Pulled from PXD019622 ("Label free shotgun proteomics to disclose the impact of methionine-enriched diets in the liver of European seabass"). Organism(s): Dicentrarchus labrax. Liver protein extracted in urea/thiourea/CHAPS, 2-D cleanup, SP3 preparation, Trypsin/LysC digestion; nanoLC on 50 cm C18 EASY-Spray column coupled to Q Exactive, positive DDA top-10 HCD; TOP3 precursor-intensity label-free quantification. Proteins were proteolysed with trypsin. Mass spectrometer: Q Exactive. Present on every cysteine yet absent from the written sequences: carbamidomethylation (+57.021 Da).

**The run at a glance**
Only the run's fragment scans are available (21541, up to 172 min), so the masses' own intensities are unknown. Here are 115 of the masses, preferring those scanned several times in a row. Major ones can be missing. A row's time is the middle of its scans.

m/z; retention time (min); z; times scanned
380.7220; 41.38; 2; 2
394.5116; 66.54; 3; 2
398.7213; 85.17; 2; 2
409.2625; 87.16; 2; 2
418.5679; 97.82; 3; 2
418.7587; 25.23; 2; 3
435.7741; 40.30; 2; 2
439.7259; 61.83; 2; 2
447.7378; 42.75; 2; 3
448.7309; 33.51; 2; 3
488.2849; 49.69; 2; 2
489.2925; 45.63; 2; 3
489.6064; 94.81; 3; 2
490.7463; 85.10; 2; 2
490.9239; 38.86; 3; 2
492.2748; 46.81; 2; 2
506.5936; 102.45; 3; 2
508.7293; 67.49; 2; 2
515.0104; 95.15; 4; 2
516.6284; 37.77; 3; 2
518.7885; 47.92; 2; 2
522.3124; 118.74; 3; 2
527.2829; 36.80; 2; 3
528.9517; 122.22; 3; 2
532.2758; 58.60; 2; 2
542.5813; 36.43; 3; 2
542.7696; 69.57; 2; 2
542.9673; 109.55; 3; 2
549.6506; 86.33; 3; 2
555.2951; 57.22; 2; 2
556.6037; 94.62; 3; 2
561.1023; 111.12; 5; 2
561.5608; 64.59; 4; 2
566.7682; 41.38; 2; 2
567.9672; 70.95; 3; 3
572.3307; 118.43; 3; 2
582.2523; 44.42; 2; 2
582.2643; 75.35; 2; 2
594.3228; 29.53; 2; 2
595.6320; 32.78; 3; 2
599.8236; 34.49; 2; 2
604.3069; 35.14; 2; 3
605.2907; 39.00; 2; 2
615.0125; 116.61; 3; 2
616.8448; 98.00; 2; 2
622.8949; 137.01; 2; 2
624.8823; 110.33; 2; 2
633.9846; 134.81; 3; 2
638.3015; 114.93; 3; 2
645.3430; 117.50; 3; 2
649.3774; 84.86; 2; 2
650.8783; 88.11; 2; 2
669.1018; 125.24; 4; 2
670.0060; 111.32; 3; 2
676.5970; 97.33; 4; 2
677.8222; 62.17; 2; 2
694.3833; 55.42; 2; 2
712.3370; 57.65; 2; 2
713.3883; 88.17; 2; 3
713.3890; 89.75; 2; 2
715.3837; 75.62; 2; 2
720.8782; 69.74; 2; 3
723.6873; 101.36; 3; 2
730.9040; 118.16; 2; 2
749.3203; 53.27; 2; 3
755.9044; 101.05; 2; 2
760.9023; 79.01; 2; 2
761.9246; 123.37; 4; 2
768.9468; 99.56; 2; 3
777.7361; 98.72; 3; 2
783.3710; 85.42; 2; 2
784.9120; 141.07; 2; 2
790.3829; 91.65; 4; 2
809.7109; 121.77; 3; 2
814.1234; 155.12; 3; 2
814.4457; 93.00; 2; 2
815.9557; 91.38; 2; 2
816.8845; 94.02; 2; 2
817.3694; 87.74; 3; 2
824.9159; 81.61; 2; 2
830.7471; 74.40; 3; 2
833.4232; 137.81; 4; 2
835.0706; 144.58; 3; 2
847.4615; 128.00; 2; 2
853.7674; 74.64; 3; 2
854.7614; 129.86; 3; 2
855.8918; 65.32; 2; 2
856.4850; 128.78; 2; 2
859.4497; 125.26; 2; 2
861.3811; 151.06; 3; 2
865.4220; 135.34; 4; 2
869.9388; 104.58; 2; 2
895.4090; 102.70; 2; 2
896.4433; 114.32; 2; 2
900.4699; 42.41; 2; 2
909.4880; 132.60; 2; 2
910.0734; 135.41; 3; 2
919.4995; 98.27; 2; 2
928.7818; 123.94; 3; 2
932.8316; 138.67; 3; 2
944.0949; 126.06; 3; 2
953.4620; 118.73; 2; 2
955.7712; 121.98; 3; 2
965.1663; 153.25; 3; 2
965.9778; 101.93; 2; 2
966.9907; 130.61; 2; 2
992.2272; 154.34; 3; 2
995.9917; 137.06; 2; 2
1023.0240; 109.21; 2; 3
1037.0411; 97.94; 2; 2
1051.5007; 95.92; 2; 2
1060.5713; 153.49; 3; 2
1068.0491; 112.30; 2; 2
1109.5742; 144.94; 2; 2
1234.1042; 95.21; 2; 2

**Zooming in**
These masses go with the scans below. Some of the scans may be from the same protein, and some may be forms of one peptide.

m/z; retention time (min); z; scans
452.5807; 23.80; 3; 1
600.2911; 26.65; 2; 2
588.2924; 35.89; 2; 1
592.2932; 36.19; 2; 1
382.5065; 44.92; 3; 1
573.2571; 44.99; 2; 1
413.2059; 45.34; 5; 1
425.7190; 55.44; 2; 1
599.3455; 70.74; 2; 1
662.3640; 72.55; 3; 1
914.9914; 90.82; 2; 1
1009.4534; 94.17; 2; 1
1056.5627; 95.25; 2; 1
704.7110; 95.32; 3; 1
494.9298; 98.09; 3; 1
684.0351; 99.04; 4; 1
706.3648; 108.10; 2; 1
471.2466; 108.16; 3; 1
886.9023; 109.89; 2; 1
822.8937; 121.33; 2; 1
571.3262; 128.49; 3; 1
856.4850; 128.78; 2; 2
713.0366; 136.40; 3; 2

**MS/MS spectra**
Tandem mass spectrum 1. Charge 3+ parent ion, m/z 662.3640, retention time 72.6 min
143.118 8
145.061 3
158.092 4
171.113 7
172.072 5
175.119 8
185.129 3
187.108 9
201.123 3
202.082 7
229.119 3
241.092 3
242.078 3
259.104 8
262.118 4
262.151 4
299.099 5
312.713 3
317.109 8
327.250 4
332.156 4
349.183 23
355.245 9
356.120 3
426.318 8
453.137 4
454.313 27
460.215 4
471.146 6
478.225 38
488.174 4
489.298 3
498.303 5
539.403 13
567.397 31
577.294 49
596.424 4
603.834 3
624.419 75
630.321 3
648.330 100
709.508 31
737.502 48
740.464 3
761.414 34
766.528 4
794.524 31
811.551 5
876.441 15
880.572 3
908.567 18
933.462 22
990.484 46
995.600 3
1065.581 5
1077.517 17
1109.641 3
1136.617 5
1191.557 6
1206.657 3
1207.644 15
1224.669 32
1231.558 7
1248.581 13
Peptide call: RVVVIGIGNSGGDIAVESSR
Estimated confidence: 0.99
Source protein: Flavin-containing monooxygenase (LOC127350568, A0A8C4DID8)
Ion assignments:
175.119 → y1
262.151 → y2
349.183 → y3
478.225 → y4
577.294 → y5
648.330 → y6
761.414 → y7
876.441 → y8
933.462 → y9
990.484 → y10
1077.517 → y11
1191.557 → y12
1248.581 → y13
355.245 → b3
454.313 → b4
567.397 → b5
624.419 → b6
312.713 → b6(2+)
737.502 → b7
794.524 → b8
908.567 → b9
995.600 → b10
498.303 → b10(2+)
1109.641 → b12
1224.669 → b13
158.092 → y1-17
332.156 → y3-17
460.215 → y4-18
630.321 → y6-18
1231.558 → y13-17
489.298 → b10-18(2+)
1206.657 → b13-18
1207.644 → b13-17
603.834 → b13-18(2+)
327.250 → a3
426.318 → a4
539.403 → a5
596.424 → a6
709.508 → a7
766.528 → a8
880.572 → a9
143.118 → int IG-28
145.061 → int SG
171.113 → int IG
172.072 → int GN
185.129 → int IA
201.123 → int DI-28
202.082 → int NS
229.119 → int DI
241.092 → int GNS-18
259.104 → int GNS
317.109 → int SGGD

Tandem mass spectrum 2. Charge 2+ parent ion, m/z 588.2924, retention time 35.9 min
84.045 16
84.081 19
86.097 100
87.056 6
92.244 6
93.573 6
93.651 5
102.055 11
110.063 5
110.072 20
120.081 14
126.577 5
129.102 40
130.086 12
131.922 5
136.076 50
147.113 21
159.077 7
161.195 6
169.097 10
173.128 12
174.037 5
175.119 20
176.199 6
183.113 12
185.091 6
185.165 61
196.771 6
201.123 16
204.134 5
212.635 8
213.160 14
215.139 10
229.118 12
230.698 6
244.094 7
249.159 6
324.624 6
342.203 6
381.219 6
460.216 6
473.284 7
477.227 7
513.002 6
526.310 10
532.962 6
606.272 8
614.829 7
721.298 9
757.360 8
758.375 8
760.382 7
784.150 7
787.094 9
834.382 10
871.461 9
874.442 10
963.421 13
Peptide call: VIELDESNEK
Estimated confidence: 0.99
Source protein: peptidylprolyl isomerase (fkbp5, A0A8P4K164)
Ion assignments:
147.113 → y1
477.227 → y4
606.272 → y5
721.298 → y6
834.382 → y7
963.421 → y8
213.160 → b2
342.203 → b3
129.102 → y1-18
130.086 → y1-17
185.165 → a2
84.045 → immonium E-18
84.081 → immonium K-17
86.097 → immonium L/I
87.056 → immonium N
102.055 → immonium E

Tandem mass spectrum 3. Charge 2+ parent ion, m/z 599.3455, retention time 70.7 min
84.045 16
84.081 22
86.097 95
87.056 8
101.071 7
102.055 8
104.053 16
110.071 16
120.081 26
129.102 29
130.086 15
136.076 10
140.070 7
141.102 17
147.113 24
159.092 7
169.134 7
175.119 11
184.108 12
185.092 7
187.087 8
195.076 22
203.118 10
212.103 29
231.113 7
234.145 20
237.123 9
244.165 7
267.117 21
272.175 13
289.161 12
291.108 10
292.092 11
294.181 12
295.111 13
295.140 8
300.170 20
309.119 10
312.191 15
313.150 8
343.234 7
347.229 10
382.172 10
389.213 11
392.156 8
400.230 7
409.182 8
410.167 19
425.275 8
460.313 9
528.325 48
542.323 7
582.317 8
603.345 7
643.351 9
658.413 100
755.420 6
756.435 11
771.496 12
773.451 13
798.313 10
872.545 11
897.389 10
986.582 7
Peptide call: NPNTIPTLLSK
Estimated confidence: 0.99
Source protein: Flavin-containing monooxygenase (LOC127350568, A0A8C4DID8)
Ion assignments:
147.113 → y1
234.145 → y2
347.229 → y3
460.313 → y4
658.413 → y6
771.496 → y7
872.545 → y8
986.582 → y9
542.323 → y10(2+)
212.103 → b2
129.102 → y1-18
130.086 → y1-17
272.175 → y5-18(2+)
195.076 → b2-17
309.119 → b3-17
409.182 → b4-18
410.167 → b4-17
87.056 → a1
184.108 → a2
294.181 → int TIP-18
295.140 → int PNT-18
312.191 → int TIP
313.150 → int PNT
425.275 → int IPTL
84.081 → immonium K-17
86.097 → immonium L/I

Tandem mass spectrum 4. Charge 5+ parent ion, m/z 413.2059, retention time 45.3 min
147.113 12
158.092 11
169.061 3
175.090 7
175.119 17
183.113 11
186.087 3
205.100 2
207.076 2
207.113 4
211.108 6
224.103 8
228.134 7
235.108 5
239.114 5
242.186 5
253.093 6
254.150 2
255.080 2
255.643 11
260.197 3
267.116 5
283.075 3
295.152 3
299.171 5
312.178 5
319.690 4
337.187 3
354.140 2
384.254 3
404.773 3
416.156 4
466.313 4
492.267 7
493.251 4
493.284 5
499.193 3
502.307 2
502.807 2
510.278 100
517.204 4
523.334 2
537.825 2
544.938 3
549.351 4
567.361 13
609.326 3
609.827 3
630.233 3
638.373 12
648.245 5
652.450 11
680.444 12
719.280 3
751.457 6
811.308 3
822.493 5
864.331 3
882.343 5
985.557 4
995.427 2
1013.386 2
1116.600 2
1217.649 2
Peptide call: LNAMYDHTMYALKPTHR
Estimated confidence: 0.99
Source protein: Flavin-containing monooxygenase (LOC127350568, A0A8C4DID8)
Ion assignments:
175.119 → y1
312.178 → y2
510.278 → y4
255.643 → y4(2+)
638.373 → y5
319.690 → y5(2+)
751.457 → y6
822.493 → y7
985.557 → y8
493.284 → y8(2+)
1116.600 → y9
1217.649 → y10
609.326 → y10(2+)
544.938 → y13(3+)
228.134 → b2
299.171 → b3
158.092 → y1-17
295.152 → y2-17
492.267 → y4-18
493.251 → y4-17
211.108 → b2-17
186.087 → int NA
207.113 → int YA-28
235.108 → int YA
239.114 → int HT
242.186 → int LK
253.093 → int DH
354.140 → int DHT
416.156 → int YDH
517.204 → int YDHT
609.827 → y10(2+)+i

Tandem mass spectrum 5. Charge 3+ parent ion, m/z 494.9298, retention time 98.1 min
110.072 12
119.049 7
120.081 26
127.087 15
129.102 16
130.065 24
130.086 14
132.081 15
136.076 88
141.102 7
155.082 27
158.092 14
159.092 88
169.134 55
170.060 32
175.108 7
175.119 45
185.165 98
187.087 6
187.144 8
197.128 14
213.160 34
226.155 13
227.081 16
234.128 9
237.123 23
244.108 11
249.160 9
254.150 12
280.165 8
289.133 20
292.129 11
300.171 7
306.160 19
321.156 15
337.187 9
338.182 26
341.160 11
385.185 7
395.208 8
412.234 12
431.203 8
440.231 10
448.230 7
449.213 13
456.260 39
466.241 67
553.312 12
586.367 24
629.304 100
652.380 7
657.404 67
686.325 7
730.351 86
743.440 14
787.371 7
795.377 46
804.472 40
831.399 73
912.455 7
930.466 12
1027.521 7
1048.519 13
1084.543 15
Peptide call: VLWGPVTTYQYR
Estimated confidence: 0.99
Source protein: Flavin-containing monooxygenase (LOC127350568, A0A8C4DID8)
Ion assignments:
175.119 → y1
338.182 → y2
466.241 → y3
629.304 → y4
730.351 → y5
831.399 → y6
930.466 → y7
1027.521 → y8
1084.543 → y9
213.160 → b2
456.260 → b4
553.312 → b5
652.380 → b6
158.092 → y1-17
321.156 → y2-17
448.230 → y3-18
449.213 → y3-17
912.455 → y7-18
185.165 → a2
127.087 → int GP-28
155.082 → int GP
169.134 → int PV-28
197.128 → int PV
244.108 → int WG
254.150 → int GPV
292.129 → int YQ
300.171 → int LW
341.160 → int WGP
440.231 → int WGPV
136.076 → immonium Y
159.092 → immonium W

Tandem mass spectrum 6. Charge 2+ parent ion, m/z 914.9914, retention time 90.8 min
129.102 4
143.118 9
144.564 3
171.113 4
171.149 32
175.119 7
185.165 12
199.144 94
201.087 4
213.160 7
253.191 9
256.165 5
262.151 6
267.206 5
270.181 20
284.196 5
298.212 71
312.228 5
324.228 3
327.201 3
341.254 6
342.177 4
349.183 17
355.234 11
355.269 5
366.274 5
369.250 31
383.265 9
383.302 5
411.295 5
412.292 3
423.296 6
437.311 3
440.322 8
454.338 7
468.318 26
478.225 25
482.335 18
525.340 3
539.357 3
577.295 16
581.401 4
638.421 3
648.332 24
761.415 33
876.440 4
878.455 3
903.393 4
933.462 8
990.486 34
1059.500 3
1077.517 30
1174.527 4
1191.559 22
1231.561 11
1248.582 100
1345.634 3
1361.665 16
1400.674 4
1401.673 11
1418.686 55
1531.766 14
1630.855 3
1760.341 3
Compared with scan 1, this peptide measures about 156.10 Da lighter. Recurring here: that scan's y6, y7, y8, y9, y10, y11, y12 and y13. Shifted by that mass: that scan's b3 to 199.144 (b2 here), b4 to 298.212 (b3 here), b5 to 411.295 (b4 here), b6 to 468.318 (b5 here), b7 to 581.401 (b6 here).
Peptide call: VVVIGIGNSGGDIAVESSR
Estimated confidence: 0.99
Source protein: Flavin-containing monooxygenase (LOC127350568, A0A8C4DID8)
Ion assignments:
175.119 → y1
262.151 → y2
349.183 → y3
478.225 → y4
577.295 → y5
648.332 → y6
761.415 → y7
876.440 → y8
933.462 → y9
990.486 → y10
1077.517 → y11
1191.559 → y12
1248.582 → y13
1361.665 → y14
1418.686 → y15
1531.766 → y16
199.144 → b2
298.212 → b3
411.295 → b4
468.318 → b5
581.401 → b6
638.421 → b7
1059.500 → y11-18
1174.527 → y12-17
1231.561 → y13-17
1400.674 → y15-18
171.149 → a2
383.302 → a4
440.322 → a5
143.118 → int IG-28
171.113 → int IG
185.165 → int VI-28
213.160 → int VI
270.181 → int VIG
284.196 → int IGI
312.228 → int VVI
342.177 → int GIGN
369.250 → int VVIG
383.265 → int VIGI

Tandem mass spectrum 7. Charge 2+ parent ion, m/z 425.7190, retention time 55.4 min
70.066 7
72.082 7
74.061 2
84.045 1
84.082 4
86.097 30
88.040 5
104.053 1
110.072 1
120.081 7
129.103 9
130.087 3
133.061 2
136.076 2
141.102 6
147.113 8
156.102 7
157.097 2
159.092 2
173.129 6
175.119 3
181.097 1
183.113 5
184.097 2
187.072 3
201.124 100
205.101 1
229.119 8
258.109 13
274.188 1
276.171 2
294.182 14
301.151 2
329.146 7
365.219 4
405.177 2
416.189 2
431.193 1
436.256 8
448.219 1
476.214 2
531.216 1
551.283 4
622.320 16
Peptide call: DIADAAFK
Estimated confidence: 0.99
Source protein: Formimidoyltransferase-cyclodeaminase (ftcd, A0A8C4H032)
Ion assignments:
147.113 → y1
294.182 → y2
365.219 → y3
436.256 → y4
551.283 → y5
622.320 → y6
229.119 → b2
129.103 → y1-18
130.087 → y1-17
276.171 → y2-18
88.040 → a1
201.124 → a2
187.072 → int AD
258.109 → int ADA
329.146 → int ADAA
405.177 → int DAAF
84.082 → immonium K-17
86.097 → immonium L/I
120.081 → immonium F

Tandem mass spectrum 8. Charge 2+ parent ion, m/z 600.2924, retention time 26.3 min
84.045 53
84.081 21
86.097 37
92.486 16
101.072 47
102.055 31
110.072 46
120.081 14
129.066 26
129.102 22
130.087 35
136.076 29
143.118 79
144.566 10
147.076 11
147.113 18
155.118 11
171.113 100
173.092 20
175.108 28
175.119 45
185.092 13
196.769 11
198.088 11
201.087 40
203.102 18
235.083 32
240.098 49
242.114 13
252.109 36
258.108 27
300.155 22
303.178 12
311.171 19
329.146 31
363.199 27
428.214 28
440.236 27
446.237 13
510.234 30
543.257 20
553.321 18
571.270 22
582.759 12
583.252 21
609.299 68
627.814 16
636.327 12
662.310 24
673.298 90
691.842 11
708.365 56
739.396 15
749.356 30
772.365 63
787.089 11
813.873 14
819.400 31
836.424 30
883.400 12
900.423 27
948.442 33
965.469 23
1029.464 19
Peptide call: VAEQVYM[Oxidation]STR
Estimated confidence: 0.99
Source protein: Flavin-containing monooxygenase (LOC127350568, A0A8C4DID8)
Ion assignments:
175.119 → y1
363.199 → y3
510.234 → y4
673.298 → y5
772.365 → y6
900.423 → y7
1029.464 → y8
171.113 → b2
300.155 → b3
428.214 → b4
446.237 → y4-64
609.299 → y5-64
708.365 → y6-64
836.424 → y7-64
883.400 → y7-17
965.469 → y8-64
143.118 → a2
329.146 → int AEQ
84.045 → immonium E-18
101.072 → immonium Q
102.055 → immonium E
136.076 → immonium Y

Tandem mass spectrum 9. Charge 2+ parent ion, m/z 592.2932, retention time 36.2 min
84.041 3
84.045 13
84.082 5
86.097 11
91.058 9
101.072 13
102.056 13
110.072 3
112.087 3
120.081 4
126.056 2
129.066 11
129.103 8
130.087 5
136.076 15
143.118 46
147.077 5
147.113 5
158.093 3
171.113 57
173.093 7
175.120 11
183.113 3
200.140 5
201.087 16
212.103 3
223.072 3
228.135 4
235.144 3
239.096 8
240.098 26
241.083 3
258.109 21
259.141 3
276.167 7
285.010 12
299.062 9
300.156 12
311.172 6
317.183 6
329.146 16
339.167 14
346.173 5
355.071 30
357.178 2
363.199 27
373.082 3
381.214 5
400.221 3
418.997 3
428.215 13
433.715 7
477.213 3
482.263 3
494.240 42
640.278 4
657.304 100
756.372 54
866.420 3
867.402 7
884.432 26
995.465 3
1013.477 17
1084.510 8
Compared with scan 8, the neutral mass is about 16.00 Da lighter. Recurring here: that scan's b2, b3, b4, y1 and y3. Moved by the same mass: scan 8's y4 to 494.240, y5 to 657.304, y6 to 756.372, y7 to 884.432, y8 to 1013.477.
Peptide call: VAEQVYMSTR
Estimated confidence: 0.99
Source protein: Flavin-containing monooxygenase (LOC127350568, A0A8C4DID8)
Ion assignments:
175.120 → y1
276.167 → y2
363.199 → y3
494.240 → y4
657.304 → y5
756.372 → y6
884.432 → y7
1013.477 → y8
1084.510 → y9
171.113 → b2
300.156 → b3
428.215 → b4
158.093 → y1-17
259.141 → y2-17
346.173 → y3-17
477.213 → y4-17
640.278 → y5-17
866.420 → y7-18
867.402 → y7-17
433.715 → y7-18(2+)
995.465 → y8-18
143.118 → a2
400.221 → a4
173.093 → int AE-28
200.140 → int QV-28
201.087 → int AE
228.135 → int QV
240.098 → int EQ-18
258.109 → int EQ
329.146 → int AEQ
339.167 → int EQV-18
357.178 → int EQV
84.045 → immonium E-18
101.072 → immonium Q
102.056 → immonium E
112.087 → immonium R-17
136.076 → immonium Y

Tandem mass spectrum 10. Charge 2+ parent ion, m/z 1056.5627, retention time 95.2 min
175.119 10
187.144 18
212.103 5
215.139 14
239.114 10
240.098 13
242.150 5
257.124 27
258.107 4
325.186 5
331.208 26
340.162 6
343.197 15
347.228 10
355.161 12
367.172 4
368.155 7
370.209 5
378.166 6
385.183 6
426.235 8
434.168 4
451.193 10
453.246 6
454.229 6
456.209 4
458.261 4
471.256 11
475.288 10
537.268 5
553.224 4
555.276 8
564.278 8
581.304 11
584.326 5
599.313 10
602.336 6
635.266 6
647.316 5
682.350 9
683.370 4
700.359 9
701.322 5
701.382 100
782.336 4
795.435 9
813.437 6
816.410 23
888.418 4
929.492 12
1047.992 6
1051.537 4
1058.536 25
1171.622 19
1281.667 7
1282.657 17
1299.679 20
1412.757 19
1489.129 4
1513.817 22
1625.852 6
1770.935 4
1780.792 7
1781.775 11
Peptide call: TLQQQTIQIEIDPEQTVK
Estimated confidence: 0.99
Source protein: UV excision repair protein RAD23 (rad23aa, A0A8P4KBJ0)
Ion assignments:
347.228 → y3
475.288 → y4
701.382 → y6
816.410 → y7
929.492 → y8
1058.536 → y9
1171.622 → y10
1299.679 → y11
1412.757 → y12
1513.817 → y13
215.139 → b2
343.197 → b3
471.256 → b4
599.313 → b5
700.359 → b6
813.437 → b7
458.261 → y4-17
683.370 → y6-18
1281.667 → y11-18
1282.657 → y11-17
325.186 → b3-18
453.246 → b4-18
454.229 → b4-17
581.304 → b5-18
682.350 → b6-18
795.435 → b7-18
187.144 → a2
240.098 → int EQ-18
242.150 → int LQ
257.124 → int QQ
258.107 → int EQ
355.161 → int PEQ
370.209 → int LQQ
385.183 → int QQQ
456.209 → int PEQT
555.276 → int PEQTV

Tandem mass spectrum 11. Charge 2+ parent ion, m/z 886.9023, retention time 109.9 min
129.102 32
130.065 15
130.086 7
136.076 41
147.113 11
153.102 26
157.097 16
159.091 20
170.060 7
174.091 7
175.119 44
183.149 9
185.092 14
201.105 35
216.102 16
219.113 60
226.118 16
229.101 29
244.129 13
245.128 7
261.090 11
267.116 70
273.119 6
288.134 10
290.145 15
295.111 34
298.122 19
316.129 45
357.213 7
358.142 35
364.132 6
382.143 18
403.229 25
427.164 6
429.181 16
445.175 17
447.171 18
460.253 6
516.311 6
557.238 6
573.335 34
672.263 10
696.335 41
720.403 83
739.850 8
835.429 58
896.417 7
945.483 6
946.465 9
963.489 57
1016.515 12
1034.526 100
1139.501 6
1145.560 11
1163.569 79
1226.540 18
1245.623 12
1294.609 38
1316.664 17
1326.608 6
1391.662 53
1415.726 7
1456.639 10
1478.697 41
Peptide call: YMSPMEAQDFGIIDR
Estimated confidence: 0.99
Source protein: ATP-dependent Clp protease proteolytic subunit (clpp, A0A8C4IQA2)
Ion assignments:
175.119 → y1
290.145 → y2
403.229 → y3
516.311 → y4
573.335 → y5
720.403 → y6
835.429 → y7
963.489 → y8
1034.526 → y9
1163.569 → y10
1294.609 → y11
1391.662 → y12
696.335 → y12(2+)
1478.697 → y13
739.850 → y13(2+)
295.111 → b2
382.143 → b3
273.119 → y2-17
945.483 → y8-18
946.465 → y8-17
1016.515 → y9-18
1145.560 → y10-18
364.132 → b3-18
267.116 → a2
157.097 → int SP-28
185.092 → int SP
201.105 → int PM-28
229.101 → int PM
261.090 → int ME
298.122 → int MSP-18
316.129 → int MSP
358.142 → int PME
429.181 → int PMEA
445.175 → int SPME
447.171 → int MSPM
557.238 → int PMEAQ
672.263 → int PMEAQD
136.076 → immonium Y

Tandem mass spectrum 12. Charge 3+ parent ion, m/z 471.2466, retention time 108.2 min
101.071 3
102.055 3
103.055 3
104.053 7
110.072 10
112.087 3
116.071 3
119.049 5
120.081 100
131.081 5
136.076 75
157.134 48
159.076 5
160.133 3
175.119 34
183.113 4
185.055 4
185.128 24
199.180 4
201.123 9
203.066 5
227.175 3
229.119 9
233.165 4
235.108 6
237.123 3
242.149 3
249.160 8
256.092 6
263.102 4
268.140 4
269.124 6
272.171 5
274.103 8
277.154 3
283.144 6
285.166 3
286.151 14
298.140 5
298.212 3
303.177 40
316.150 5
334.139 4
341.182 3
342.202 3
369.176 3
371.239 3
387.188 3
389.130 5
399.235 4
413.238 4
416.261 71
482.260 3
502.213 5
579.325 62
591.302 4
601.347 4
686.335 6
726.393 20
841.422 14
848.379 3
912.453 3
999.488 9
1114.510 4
Peptide call: ALLDSADFYIQR
Estimated confidence: 0.99
Source protein: Formimidoyltransferase-cyclodeaminase (ftcd, A0A8C4H032)
Ion assignments:
175.119 → y1
303.177 → y2
416.261 → y3
579.325 → y4
726.393 → y5
841.422 → y6
912.453 → y7
999.488 → y8
1114.510 → y9
185.128 → b2
298.212 → b3
413.238 → b4
686.335 → b7
285.166 → y2-18
286.151 → y2-17
399.235 → y3-17
482.260 → b5-18
157.134 → a2
131.081 → int SA-28
159.076 → int SA
185.055 → int DS-18
199.180 → int LL-28
201.123 → int LD-28
203.066 → int DS
227.175 → int LL
229.119 → int LD
235.108 → int DF-28
242.149 → int IQ
249.160 → int YI-28
256.092 → int DSA-18
263.102 → int DF
274.103 → int DSA
277.154 → int YI
298.140 → int LDS-18
316.150 → int LDS
334.139 → int ADF
342.202 → int LLD
387.188 → int LDSA
389.130 → int DSAD
101.071 → immonium Q
112.087 → immonium R-17
120.081 → immonium F
136.076 → immonium Y

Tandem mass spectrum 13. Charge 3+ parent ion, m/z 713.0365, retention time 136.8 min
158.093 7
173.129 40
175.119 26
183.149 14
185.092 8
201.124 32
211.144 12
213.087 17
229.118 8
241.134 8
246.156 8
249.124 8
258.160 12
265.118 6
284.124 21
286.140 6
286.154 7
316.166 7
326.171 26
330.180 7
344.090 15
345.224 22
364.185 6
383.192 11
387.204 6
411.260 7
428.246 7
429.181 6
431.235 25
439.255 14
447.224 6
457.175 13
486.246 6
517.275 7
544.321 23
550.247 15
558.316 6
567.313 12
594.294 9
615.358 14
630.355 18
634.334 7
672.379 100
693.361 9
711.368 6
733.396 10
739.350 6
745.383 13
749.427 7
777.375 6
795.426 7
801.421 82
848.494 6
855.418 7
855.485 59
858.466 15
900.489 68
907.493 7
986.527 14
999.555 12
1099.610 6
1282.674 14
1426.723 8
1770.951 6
Peptide call: TVYTFVGSPDAVVEGALNAAR
Estimated confidence: 0.99
Source protein: Formimidoyltransferase-cyclodeaminase (ftcd, A0A8C4H032)
Ion assignments:
175.119 → y1
246.156 → y2
431.235 → y4
544.321 → y5
615.358 → y6
672.379 → y7
801.421 → y8
900.489 → y9
999.555 → y10
1282.674 → y13
1426.723 → y15
201.124 → b2
364.185 → b3
711.368 → b6
855.418 → b8
158.093 → y1-17
447.224 → b4-18
594.294 → b5-18
693.361 → b6-18
173.129 → a2
185.092 → int SP
213.087 → int PD
229.118 → int VE
249.124 → int TF
265.118 → int YT
284.124 → int PDA
286.140 → int DAV
383.192 → int PDAV

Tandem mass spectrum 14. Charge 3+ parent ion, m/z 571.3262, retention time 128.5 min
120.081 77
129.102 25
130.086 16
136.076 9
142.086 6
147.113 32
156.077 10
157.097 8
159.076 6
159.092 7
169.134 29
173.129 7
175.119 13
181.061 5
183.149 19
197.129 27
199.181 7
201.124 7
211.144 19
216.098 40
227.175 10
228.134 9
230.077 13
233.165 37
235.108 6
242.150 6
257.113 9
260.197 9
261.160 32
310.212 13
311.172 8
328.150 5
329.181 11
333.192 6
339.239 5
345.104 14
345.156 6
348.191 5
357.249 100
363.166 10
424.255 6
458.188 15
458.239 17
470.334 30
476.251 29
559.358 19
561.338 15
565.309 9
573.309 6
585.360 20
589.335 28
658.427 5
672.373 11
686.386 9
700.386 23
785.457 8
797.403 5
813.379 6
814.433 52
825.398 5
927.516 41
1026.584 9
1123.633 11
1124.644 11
Peptide call: LFSQIPVINDDLPLK
Estimated confidence: 0.99
Source protein: Flavin-containing monooxygenase (LOC127350568, A0A8C4DID8)
Ion assignments:
147.113 → y1
260.197 → y2
357.249 → y3
470.334 → y4
585.360 → y5
700.386 → y6
814.433 → y7
927.516 → y8
1026.584 → y9
1123.633 → y10
261.160 → b2
348.191 → b3
476.251 → b4
589.335 → b5
686.386 → b6
785.457 → b7
129.102 → y1-18
130.086 → y1-17
339.239 → y3-18
797.403 → y7-17
458.239 → b4-18
233.165 → a2
561.338 → a5
169.134 → int PV-28
183.149 → int IP-28
197.129 → int PV
211.144 → int IP
216.098 → int SQ
228.134 → int IN
230.077 → int ND
235.108 → int FS
242.150 → int QI
310.212 → int IPV
311.172 → int SQI-18
329.181 → int SQI
345.104 → int NDD
345.156 → int FSQ-18
363.166 → int FSQ
424.255 → int PVIN
458.188 → int INDD
120.081 → immonium F
1124.644 → y10+i

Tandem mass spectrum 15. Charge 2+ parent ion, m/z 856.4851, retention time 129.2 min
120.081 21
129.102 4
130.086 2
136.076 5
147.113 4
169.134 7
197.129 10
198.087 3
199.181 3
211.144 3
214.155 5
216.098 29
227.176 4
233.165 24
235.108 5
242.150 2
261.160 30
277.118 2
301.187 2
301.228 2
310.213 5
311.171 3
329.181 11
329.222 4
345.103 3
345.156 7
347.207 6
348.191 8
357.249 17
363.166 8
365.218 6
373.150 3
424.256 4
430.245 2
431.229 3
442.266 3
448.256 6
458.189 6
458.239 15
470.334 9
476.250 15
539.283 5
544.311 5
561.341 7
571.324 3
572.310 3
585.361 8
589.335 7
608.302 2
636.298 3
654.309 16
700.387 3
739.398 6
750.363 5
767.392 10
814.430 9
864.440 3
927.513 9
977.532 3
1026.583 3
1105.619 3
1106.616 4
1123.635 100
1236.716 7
Same neutral mass as scan 14, in a different charge state. Shared peaks include scan 14's y3, y4, y5, y6, y7, y8, y9 and y10.
Peptide call: LFSQIPVINDDLPLK
Estimated confidence: 0.99
Source protein: Flavin-containing monooxygenase (LOC127350568, A0A8C4DID8)
Ion assignments:
147.113 → y1
357.249 → y3
470.334 → y4
585.361 → y5
700.387 → y6
814.430 → y7
927.513 → y8
1026.583 → y9
1123.635 → y10
1236.716 → y11
261.160 → b2
348.191 → b3
476.250 → b4
589.335 → b5
129.102 → y1-18
130.086 → y1-17
1105.619 → y10-18
1106.616 → y10-17
458.239 → b4-18
571.324 → b5-18
572.310 → b5-17
233.165 → a2
448.256 → a4
561.341 → a5
169.134 → int PV-28
197.129 → int PV
198.087 → int SQ-18
211.144 → int IP
214.155 → int QI-28
216.098 → int SQ
235.108 → int FS
242.150 → int QI
310.213 → int IPV
311.171 → int SQI-18
329.181 → int SQI
345.103 → int NDD
345.156 → int FSQ-18
363.166 → int FSQ
424.256 → int PVIN
458.189 → int INDD
539.283 → int PVIND
654.309 → int PVINDD
120.081 → immonium F

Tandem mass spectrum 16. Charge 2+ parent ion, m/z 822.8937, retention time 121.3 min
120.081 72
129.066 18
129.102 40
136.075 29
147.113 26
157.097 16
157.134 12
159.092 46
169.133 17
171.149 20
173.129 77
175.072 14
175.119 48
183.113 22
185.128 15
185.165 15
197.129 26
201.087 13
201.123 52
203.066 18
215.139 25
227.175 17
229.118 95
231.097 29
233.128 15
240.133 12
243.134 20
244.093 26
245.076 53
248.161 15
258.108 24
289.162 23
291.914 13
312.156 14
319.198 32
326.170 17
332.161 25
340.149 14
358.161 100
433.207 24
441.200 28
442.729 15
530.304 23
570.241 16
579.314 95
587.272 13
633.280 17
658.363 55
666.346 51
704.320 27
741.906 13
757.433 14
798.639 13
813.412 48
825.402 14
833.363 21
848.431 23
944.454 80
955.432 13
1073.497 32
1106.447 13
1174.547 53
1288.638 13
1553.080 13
Peptide call: IDELTEMFSPYATK
Estimated confidence: 0.99
Source protein: Apolipoprotein Eb (A0A8C4DAF8)
Ion assignments:
147.113 → y1
248.161 → y2
319.198 → y3
579.314 → y5
666.346 → y6
813.412 → y7
944.454 → y8
1073.497 → y9
1174.547 → y10
229.118 → b2
358.161 → b3
129.102 → y1-18
340.149 → b3-18
201.123 → a2
197.129 → int LT-18
215.139 → int LT
231.097 → int TE
243.134 → int EL
245.076 → int DE
332.161 → int FSP
433.207 → int PYAT
120.081 → immonium F
136.075 → immonium Y

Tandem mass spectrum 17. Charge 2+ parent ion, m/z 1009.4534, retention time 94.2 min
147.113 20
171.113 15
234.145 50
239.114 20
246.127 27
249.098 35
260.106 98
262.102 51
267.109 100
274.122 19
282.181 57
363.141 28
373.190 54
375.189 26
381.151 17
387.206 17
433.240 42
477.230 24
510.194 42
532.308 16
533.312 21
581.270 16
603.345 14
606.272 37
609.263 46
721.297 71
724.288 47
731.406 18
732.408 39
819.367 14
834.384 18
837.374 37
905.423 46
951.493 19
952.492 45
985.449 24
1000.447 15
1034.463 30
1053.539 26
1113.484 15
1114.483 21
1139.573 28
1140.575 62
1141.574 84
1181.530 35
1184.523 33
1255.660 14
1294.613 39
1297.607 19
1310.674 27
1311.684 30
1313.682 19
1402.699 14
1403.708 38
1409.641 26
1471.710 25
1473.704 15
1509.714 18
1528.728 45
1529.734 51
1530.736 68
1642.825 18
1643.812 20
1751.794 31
Peptide call: HENEVDLFEAIDENESK
Estimated confidence: 0.99
Source protein: Prostaglandin E synthase 3 (LOC127376792, A0A8P4G2U4)
Ion assignments:
147.113 → y1
234.145 → y2
477.230 → y4
606.272 → y5
721.297 → y6
834.384 → y7
905.423 → y8
1034.463 → y9
1181.530 → y10
1294.613 → y11
1409.641 → y12
1751.794 → y15
267.109 → b2
381.151 → b3
510.194 → b4
609.263 → b5
724.288 → b6
837.374 → b7
1113.484 → b9
1184.523 → b10
1297.607 → b11
249.098 → b2-18
363.141 → b3-18
239.114 → a2
581.270 → a5
1000.447 → parent-18(2+)
1114.483 → b9+i

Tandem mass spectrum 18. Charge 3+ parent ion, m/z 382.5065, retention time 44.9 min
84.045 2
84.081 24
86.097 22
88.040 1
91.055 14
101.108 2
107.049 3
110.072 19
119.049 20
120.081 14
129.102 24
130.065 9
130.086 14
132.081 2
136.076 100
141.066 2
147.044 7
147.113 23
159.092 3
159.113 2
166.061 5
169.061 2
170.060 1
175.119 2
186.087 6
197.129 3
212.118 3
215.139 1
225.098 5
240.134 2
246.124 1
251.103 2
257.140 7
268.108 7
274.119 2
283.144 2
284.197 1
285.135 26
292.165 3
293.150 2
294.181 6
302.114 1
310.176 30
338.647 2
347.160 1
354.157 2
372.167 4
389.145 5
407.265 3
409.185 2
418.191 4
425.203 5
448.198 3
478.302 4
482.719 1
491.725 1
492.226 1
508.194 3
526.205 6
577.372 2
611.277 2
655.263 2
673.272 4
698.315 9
Peptide call: YFHSWDYK
Estimated confidence: 0.99
Source protein: Flavin-containing monooxygenase (LOC127350568, A0A8C4DID8)
Ion assignments:
147.113 → y1
310.176 → y2
425.203 → y3
611.277 → y4
698.315 → y5
418.191 → y6(2+)
491.725 → y7(2+)
448.198 → b3
129.102 → y1-18
130.086 → y1-17
292.165 → y2-18
293.150 → y2-17
409.185 → y6-18(2+)
482.719 → y7-18(2+)
283.144 → a2
225.098 → int HS
246.124 → int SW-28
257.140 → int FH-28
274.119 → int SW
285.135 → int FH
302.114 → int WD
354.157 → int FHS-18
372.167 → int FHS
389.145 → int SWD
526.205 → int HSWD
84.081 → immonium K-17
88.040 → immonium D
101.108 → immonium K
110.072 → immonium H
120.081 → immonium F
136.076 → immonium Y
159.092 → immonium W
492.226 → y7(2+)+i

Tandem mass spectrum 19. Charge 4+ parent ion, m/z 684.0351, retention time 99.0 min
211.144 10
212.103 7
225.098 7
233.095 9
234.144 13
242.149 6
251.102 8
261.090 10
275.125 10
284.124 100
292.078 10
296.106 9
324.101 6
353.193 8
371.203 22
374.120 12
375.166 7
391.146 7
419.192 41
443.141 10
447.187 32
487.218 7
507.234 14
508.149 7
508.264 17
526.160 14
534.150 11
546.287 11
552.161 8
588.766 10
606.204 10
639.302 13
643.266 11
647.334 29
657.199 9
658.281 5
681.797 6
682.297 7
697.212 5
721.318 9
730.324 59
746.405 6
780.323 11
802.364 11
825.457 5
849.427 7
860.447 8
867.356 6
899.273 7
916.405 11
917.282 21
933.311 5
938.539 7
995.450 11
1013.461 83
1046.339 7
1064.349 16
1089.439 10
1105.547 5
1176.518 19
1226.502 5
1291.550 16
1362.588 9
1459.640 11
Peptide call: EMMCYSDFPIPADYPNYMHHSK
Estimated confidence: 0.99
Source protein: Flavin-containing monooxygenase (LOC127350568, A0A8C4DID8)
Ion assignments:
234.144 → y2
371.203 → y3
508.264 → y4
639.302 → y5
802.364 → y6
916.405 → y7
1013.461 → y8
507.234 → y8(2+)
1176.518 → y9
588.766 → y9(2+)
1291.550 → y10
1362.588 → y11
681.797 → y11(2+)
1459.640 → y12
730.324 → y12(2+)
487.218 → y12(3+)
261.090 → b2
552.161 → b4
917.282 → b7
1064.349 → b8
353.193 → y3-18
995.450 → y8-18
721.318 → y12-18(2+)
374.120 → b3-18
534.150 → b4-18
697.212 → b5-18
899.273 → b7-18
1046.339 → b8-18
233.095 → a2
211.144 → int PI
212.103 → int PN
225.098 → int HS
251.102 → int YS
275.125 → int HH
284.124 → int PAD
292.078 → int MC
296.106 → int CY-28
324.101 → int CY
375.166 → int YPN
447.187 → int SDFP
526.160 → int CYSD
643.266 → int PNYMH
658.281 → int PADYPN
780.323 → int PNYMHH
682.297 → y11(2+)+i
Likely also present: AGIANLYGIAGSTNVTGDQVK [z=3] - b3 242.149, y5 546.287, y6 647.334, y7 746.405, y8 860.447, y11 1105.547

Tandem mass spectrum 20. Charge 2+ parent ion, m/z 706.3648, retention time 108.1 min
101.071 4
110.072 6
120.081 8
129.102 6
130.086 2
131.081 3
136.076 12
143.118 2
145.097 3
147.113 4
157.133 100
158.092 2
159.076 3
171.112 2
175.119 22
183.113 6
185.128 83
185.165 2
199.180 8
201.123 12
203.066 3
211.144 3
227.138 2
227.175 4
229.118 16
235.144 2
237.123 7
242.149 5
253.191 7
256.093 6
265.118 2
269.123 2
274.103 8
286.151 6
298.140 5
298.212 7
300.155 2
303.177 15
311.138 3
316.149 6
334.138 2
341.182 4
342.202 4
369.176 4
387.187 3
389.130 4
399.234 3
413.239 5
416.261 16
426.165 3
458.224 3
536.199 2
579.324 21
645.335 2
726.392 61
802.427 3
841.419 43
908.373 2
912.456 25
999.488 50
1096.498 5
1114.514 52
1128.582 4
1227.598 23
Same neutral mass as scan 12, in a different charge state and at about the same time. The peaks in common include that scan's y2, y3, y4, y5, y6, y7, y8 and y9.
Peptide call: ALLDSADFYIQR
Estimated confidence: 0.99
Source protein: Formimidoyltransferase-cyclodeaminase (ftcd, A0A8C4H032)
Ion assignments:
175.119 → y1
303.177 → y2
416.261 → y3
579.324 → y4
726.392 → y5
841.419 → y6
912.456 → y7
999.488 → y8
1114.514 → y9
1227.598 → y10
185.128 → b2
298.212 → b3
413.239 → b4
158.092 → y1-17
286.151 → y2-17
399.234 → y3-17
1096.498 → y9-18
157.133 → a2
131.081 → int SA-28
159.076 → int SA
199.180 → int LL-28
201.123 → int LD-28
203.066 → int DS
227.175 → int LL
229.118 → int LD
242.149 → int IQ
256.093 → int DSA-18
274.103 → int DSA
298.140 → int LDS-18
311.138 → int FY
316.149 → int LDS
334.138 → int ADF
342.202 → int LLD
387.187 → int LDSA
389.130 → int DSAD
426.165 → int DFY
101.071 → immonium Q
120.081 → immonium F
136.076 → immonium Y

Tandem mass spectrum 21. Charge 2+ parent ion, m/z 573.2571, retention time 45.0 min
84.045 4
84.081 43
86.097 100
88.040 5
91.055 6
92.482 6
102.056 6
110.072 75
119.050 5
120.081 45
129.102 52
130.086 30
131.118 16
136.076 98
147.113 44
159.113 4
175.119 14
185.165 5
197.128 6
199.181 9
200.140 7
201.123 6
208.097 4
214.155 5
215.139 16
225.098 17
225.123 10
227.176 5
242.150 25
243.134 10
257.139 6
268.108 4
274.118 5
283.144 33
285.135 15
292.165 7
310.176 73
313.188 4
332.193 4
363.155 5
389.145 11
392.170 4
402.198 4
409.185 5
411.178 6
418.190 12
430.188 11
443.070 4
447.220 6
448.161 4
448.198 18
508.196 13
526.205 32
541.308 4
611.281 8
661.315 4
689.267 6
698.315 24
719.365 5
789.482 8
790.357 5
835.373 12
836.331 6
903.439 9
The same neutral mass as scan 18, in a different charge state and at about the same time. Shared peaks include scan 18's b3, y1, y2, y4, y5 and y6(2+).
Peptide call: YFHSWDYK
Estimated confidence: 0.99
Source protein: Flavin-containing monooxygenase (LOC127350568, A0A8C4DID8)
Ion assignments:
147.113 → y1
310.176 → y2
611.281 → y4
698.315 → y5
835.373 → y6
418.190 → y6(2+)
448.198 → b3
836.331 → b6
129.102 → y1-18
130.086 → y1-17
292.165 → y2-18
409.185 → y6-18(2+)
430.188 → b3-18
283.144 → a2
225.098 → int HS
257.139 → int FH-28
274.118 → int SW
285.135 → int FH
389.145 → int SWD
411.178 → int HSW
526.205 → int HSWD
84.081 → immonium K-17
88.040 → immonium D
110.072 → immonium H
120.081 → immonium F
136.076 → immonium Y

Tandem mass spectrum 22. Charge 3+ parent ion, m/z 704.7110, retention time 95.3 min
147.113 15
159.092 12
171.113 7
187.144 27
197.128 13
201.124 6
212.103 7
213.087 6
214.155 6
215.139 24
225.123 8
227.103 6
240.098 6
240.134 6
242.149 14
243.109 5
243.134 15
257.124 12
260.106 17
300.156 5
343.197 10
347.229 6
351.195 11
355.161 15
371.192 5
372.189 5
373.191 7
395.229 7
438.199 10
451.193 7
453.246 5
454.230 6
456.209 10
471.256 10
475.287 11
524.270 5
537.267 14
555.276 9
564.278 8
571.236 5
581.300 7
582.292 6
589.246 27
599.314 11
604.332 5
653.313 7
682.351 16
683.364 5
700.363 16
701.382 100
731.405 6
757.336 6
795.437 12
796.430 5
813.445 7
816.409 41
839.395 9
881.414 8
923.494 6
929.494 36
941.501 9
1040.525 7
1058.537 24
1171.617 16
The same neutral mass as scan 10, at another charge and at about the same time. Recurring here: scan 10's b7, y3, y4, y6, y7, y8, y9 and y10.
Peptide call: TLQQQTIQIEIDPEQTVK
Estimated confidence: 0.99
Source protein: UV excision repair protein RAD23 (rad23aa, A0A8P4KBJ0)
Ion assignments:
147.113 → y1
347.229 → y3
475.287 → y4
604.332 → y5
701.382 → y6
351.195 → y6(2+)
816.409 → y7
929.494 → y8
1058.537 → y9
1171.617 → y10
215.139 → b2
343.197 → b3
471.256 → b4
599.314 → b5
700.363 → b6
813.445 → b7
941.501 → b8
1040.525 → y9-18
197.128 → b2-18
453.246 → b4-18
454.230 → b4-17
581.300 → b5-18
582.292 → b5-17
682.351 → b6-18
795.437 → b7-18
923.494 → b8-18
187.144 → a2
201.124 → int TV
213.087 → int DP
214.155 → int LQ-28
225.123 → int IE-18
227.103 → int PE
242.149 → int LQ
243.134 → int IE
257.124 → int QQ
355.161 → int PEQ
371.192 → int QIE
456.209 → int PEQT
555.276 → int PEQTV

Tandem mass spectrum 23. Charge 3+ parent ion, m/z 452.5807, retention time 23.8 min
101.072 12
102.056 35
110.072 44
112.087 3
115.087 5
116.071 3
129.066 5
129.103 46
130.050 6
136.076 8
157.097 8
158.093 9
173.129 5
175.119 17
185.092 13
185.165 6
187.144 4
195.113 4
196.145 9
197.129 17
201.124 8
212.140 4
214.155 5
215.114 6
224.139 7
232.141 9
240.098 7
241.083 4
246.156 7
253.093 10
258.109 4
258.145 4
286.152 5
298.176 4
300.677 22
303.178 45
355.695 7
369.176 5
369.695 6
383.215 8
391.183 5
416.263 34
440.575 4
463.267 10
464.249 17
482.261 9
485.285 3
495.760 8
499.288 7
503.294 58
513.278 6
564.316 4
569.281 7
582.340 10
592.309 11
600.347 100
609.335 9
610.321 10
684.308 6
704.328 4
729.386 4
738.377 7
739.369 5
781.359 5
Peptide call: QLKEQEPSIAGR
Estimated confidence: 0.99
Source protein: Flavin-containing monooxygenase (LOC127350568, A0A8C4DID8)
Ion assignments:
175.119 → y1
232.141 → y2
303.178 → y3
416.263 → y4
503.294 → y5
600.347 → y6
300.677 → y6(2+)
729.386 → y7
499.288 → b4
158.093 → y1-17
215.114 → y2-17
286.152 → y3-17
485.285 → y5-18
582.340 → y6-18
224.139 → b2-18
482.261 → b4-17
609.335 → b5-18
610.321 → b5-17
738.377 → b6-18
739.369 → b6-17
369.695 → b6-18(2+)
101.072 → a1
214.155 → a2
129.066 → int AG
157.097 → int PS-28
173.129 → int SI-28
185.092 → int PS
201.124 → int SI
240.098 → int EQ-18
258.109 → int EQ
258.145 → int KE
298.176 → int PSI
102.056 → immonium E
112.087 → immonium R-17

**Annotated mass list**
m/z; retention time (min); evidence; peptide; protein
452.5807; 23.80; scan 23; QLKEQEPSIAGR; Flavin-containing monooxygenase (A0A8C4DID8)
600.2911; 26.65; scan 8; VAEQVYM[Oxidation]STR; Flavin-containing monooxygenase (A0A8C4DID8)
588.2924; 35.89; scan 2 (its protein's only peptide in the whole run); VIELDESNEK; fkbp5 (rests on one peptide)
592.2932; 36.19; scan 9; VAEQVYMSTR; Flavin-containing monooxygenase (A0A8C4DID8)
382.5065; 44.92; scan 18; YFHSWDYK; Flavin-containing monooxygenase (A0A8C4DID8)
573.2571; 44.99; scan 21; YFHSWDYK; Flavin-containing monooxygenase (A0A8C4DID8)
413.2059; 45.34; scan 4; LNAMYDHTMYALKPTHR; Flavin-containing monooxygenase (A0A8C4DID8)
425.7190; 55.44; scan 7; DIADAAFK; ftcd
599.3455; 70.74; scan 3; NPNTIPTLLSK; Flavin-containing monooxygenase (A0A8C4DID8)
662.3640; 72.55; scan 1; RVVVIGIGNSGGDIAVESSR; Flavin-containing monooxygenase (A0A8C4DID8)
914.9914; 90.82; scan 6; VVVIGIGNSGGDIAVESSR; Flavin-containing monooxygenase (A0A8C4DID8)
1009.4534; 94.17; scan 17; HENEVDLFEAIDENESK; Prostaglandin E synthase 3 (A0A8P4G2U4)
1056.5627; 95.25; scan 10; TLQQQTIQIEIDPEQTVK; rad23aa
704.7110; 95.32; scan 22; TLQQQTIQIEIDPEQTVK; rad23aa
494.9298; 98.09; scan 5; VLWGPVTTYQYR; Flavin-containing monooxygenase (A0A8C4DID8)
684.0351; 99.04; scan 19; EMMCYSDFPIPADYPNYMHHSK; Flavin-containing monooxygenase (A0A8C4DID8)
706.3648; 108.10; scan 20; ALLDSADFYIQR; ftcd
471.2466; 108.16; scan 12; ALLDSADFYIQR; ftcd
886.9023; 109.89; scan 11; YMSPMEAQDFGIIDR; clpp
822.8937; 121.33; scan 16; IDELTEMFSPYATK; Apolipoprotein Eb (A0A8C4DAF8)
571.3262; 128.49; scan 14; LFSQIPVINDDLPLK; Flavin-containing monooxygenase (A0A8C4DID8)
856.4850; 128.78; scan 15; LFSQIPVINDDLPLK; Flavin-containing monooxygenase (A0A8C4DID8)
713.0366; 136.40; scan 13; TVYTFVGSPDAVVEGALNAAR; ftcd

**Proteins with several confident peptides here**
- Scans 1, 3, 4, 5, 6, 8, 9, 14, 15, 18, 19, 21 and 23: 10 peptides of Flavin-containing monooxygenase (LOC127350568, A0A8C4DID8). These scans cover residues 65-86, 171-178, 187-216, 261-292, 464-475, 504-515 and 537-547 of its 553 residues.
- Scans 7, 12, 13 and 20: 3 peptides of Formimidoyltransferase-cyclodeaminase (ftcd, A0A8C4H032). These scans cover residues 53-73, 283-294 and 509-516 of its 545 residues.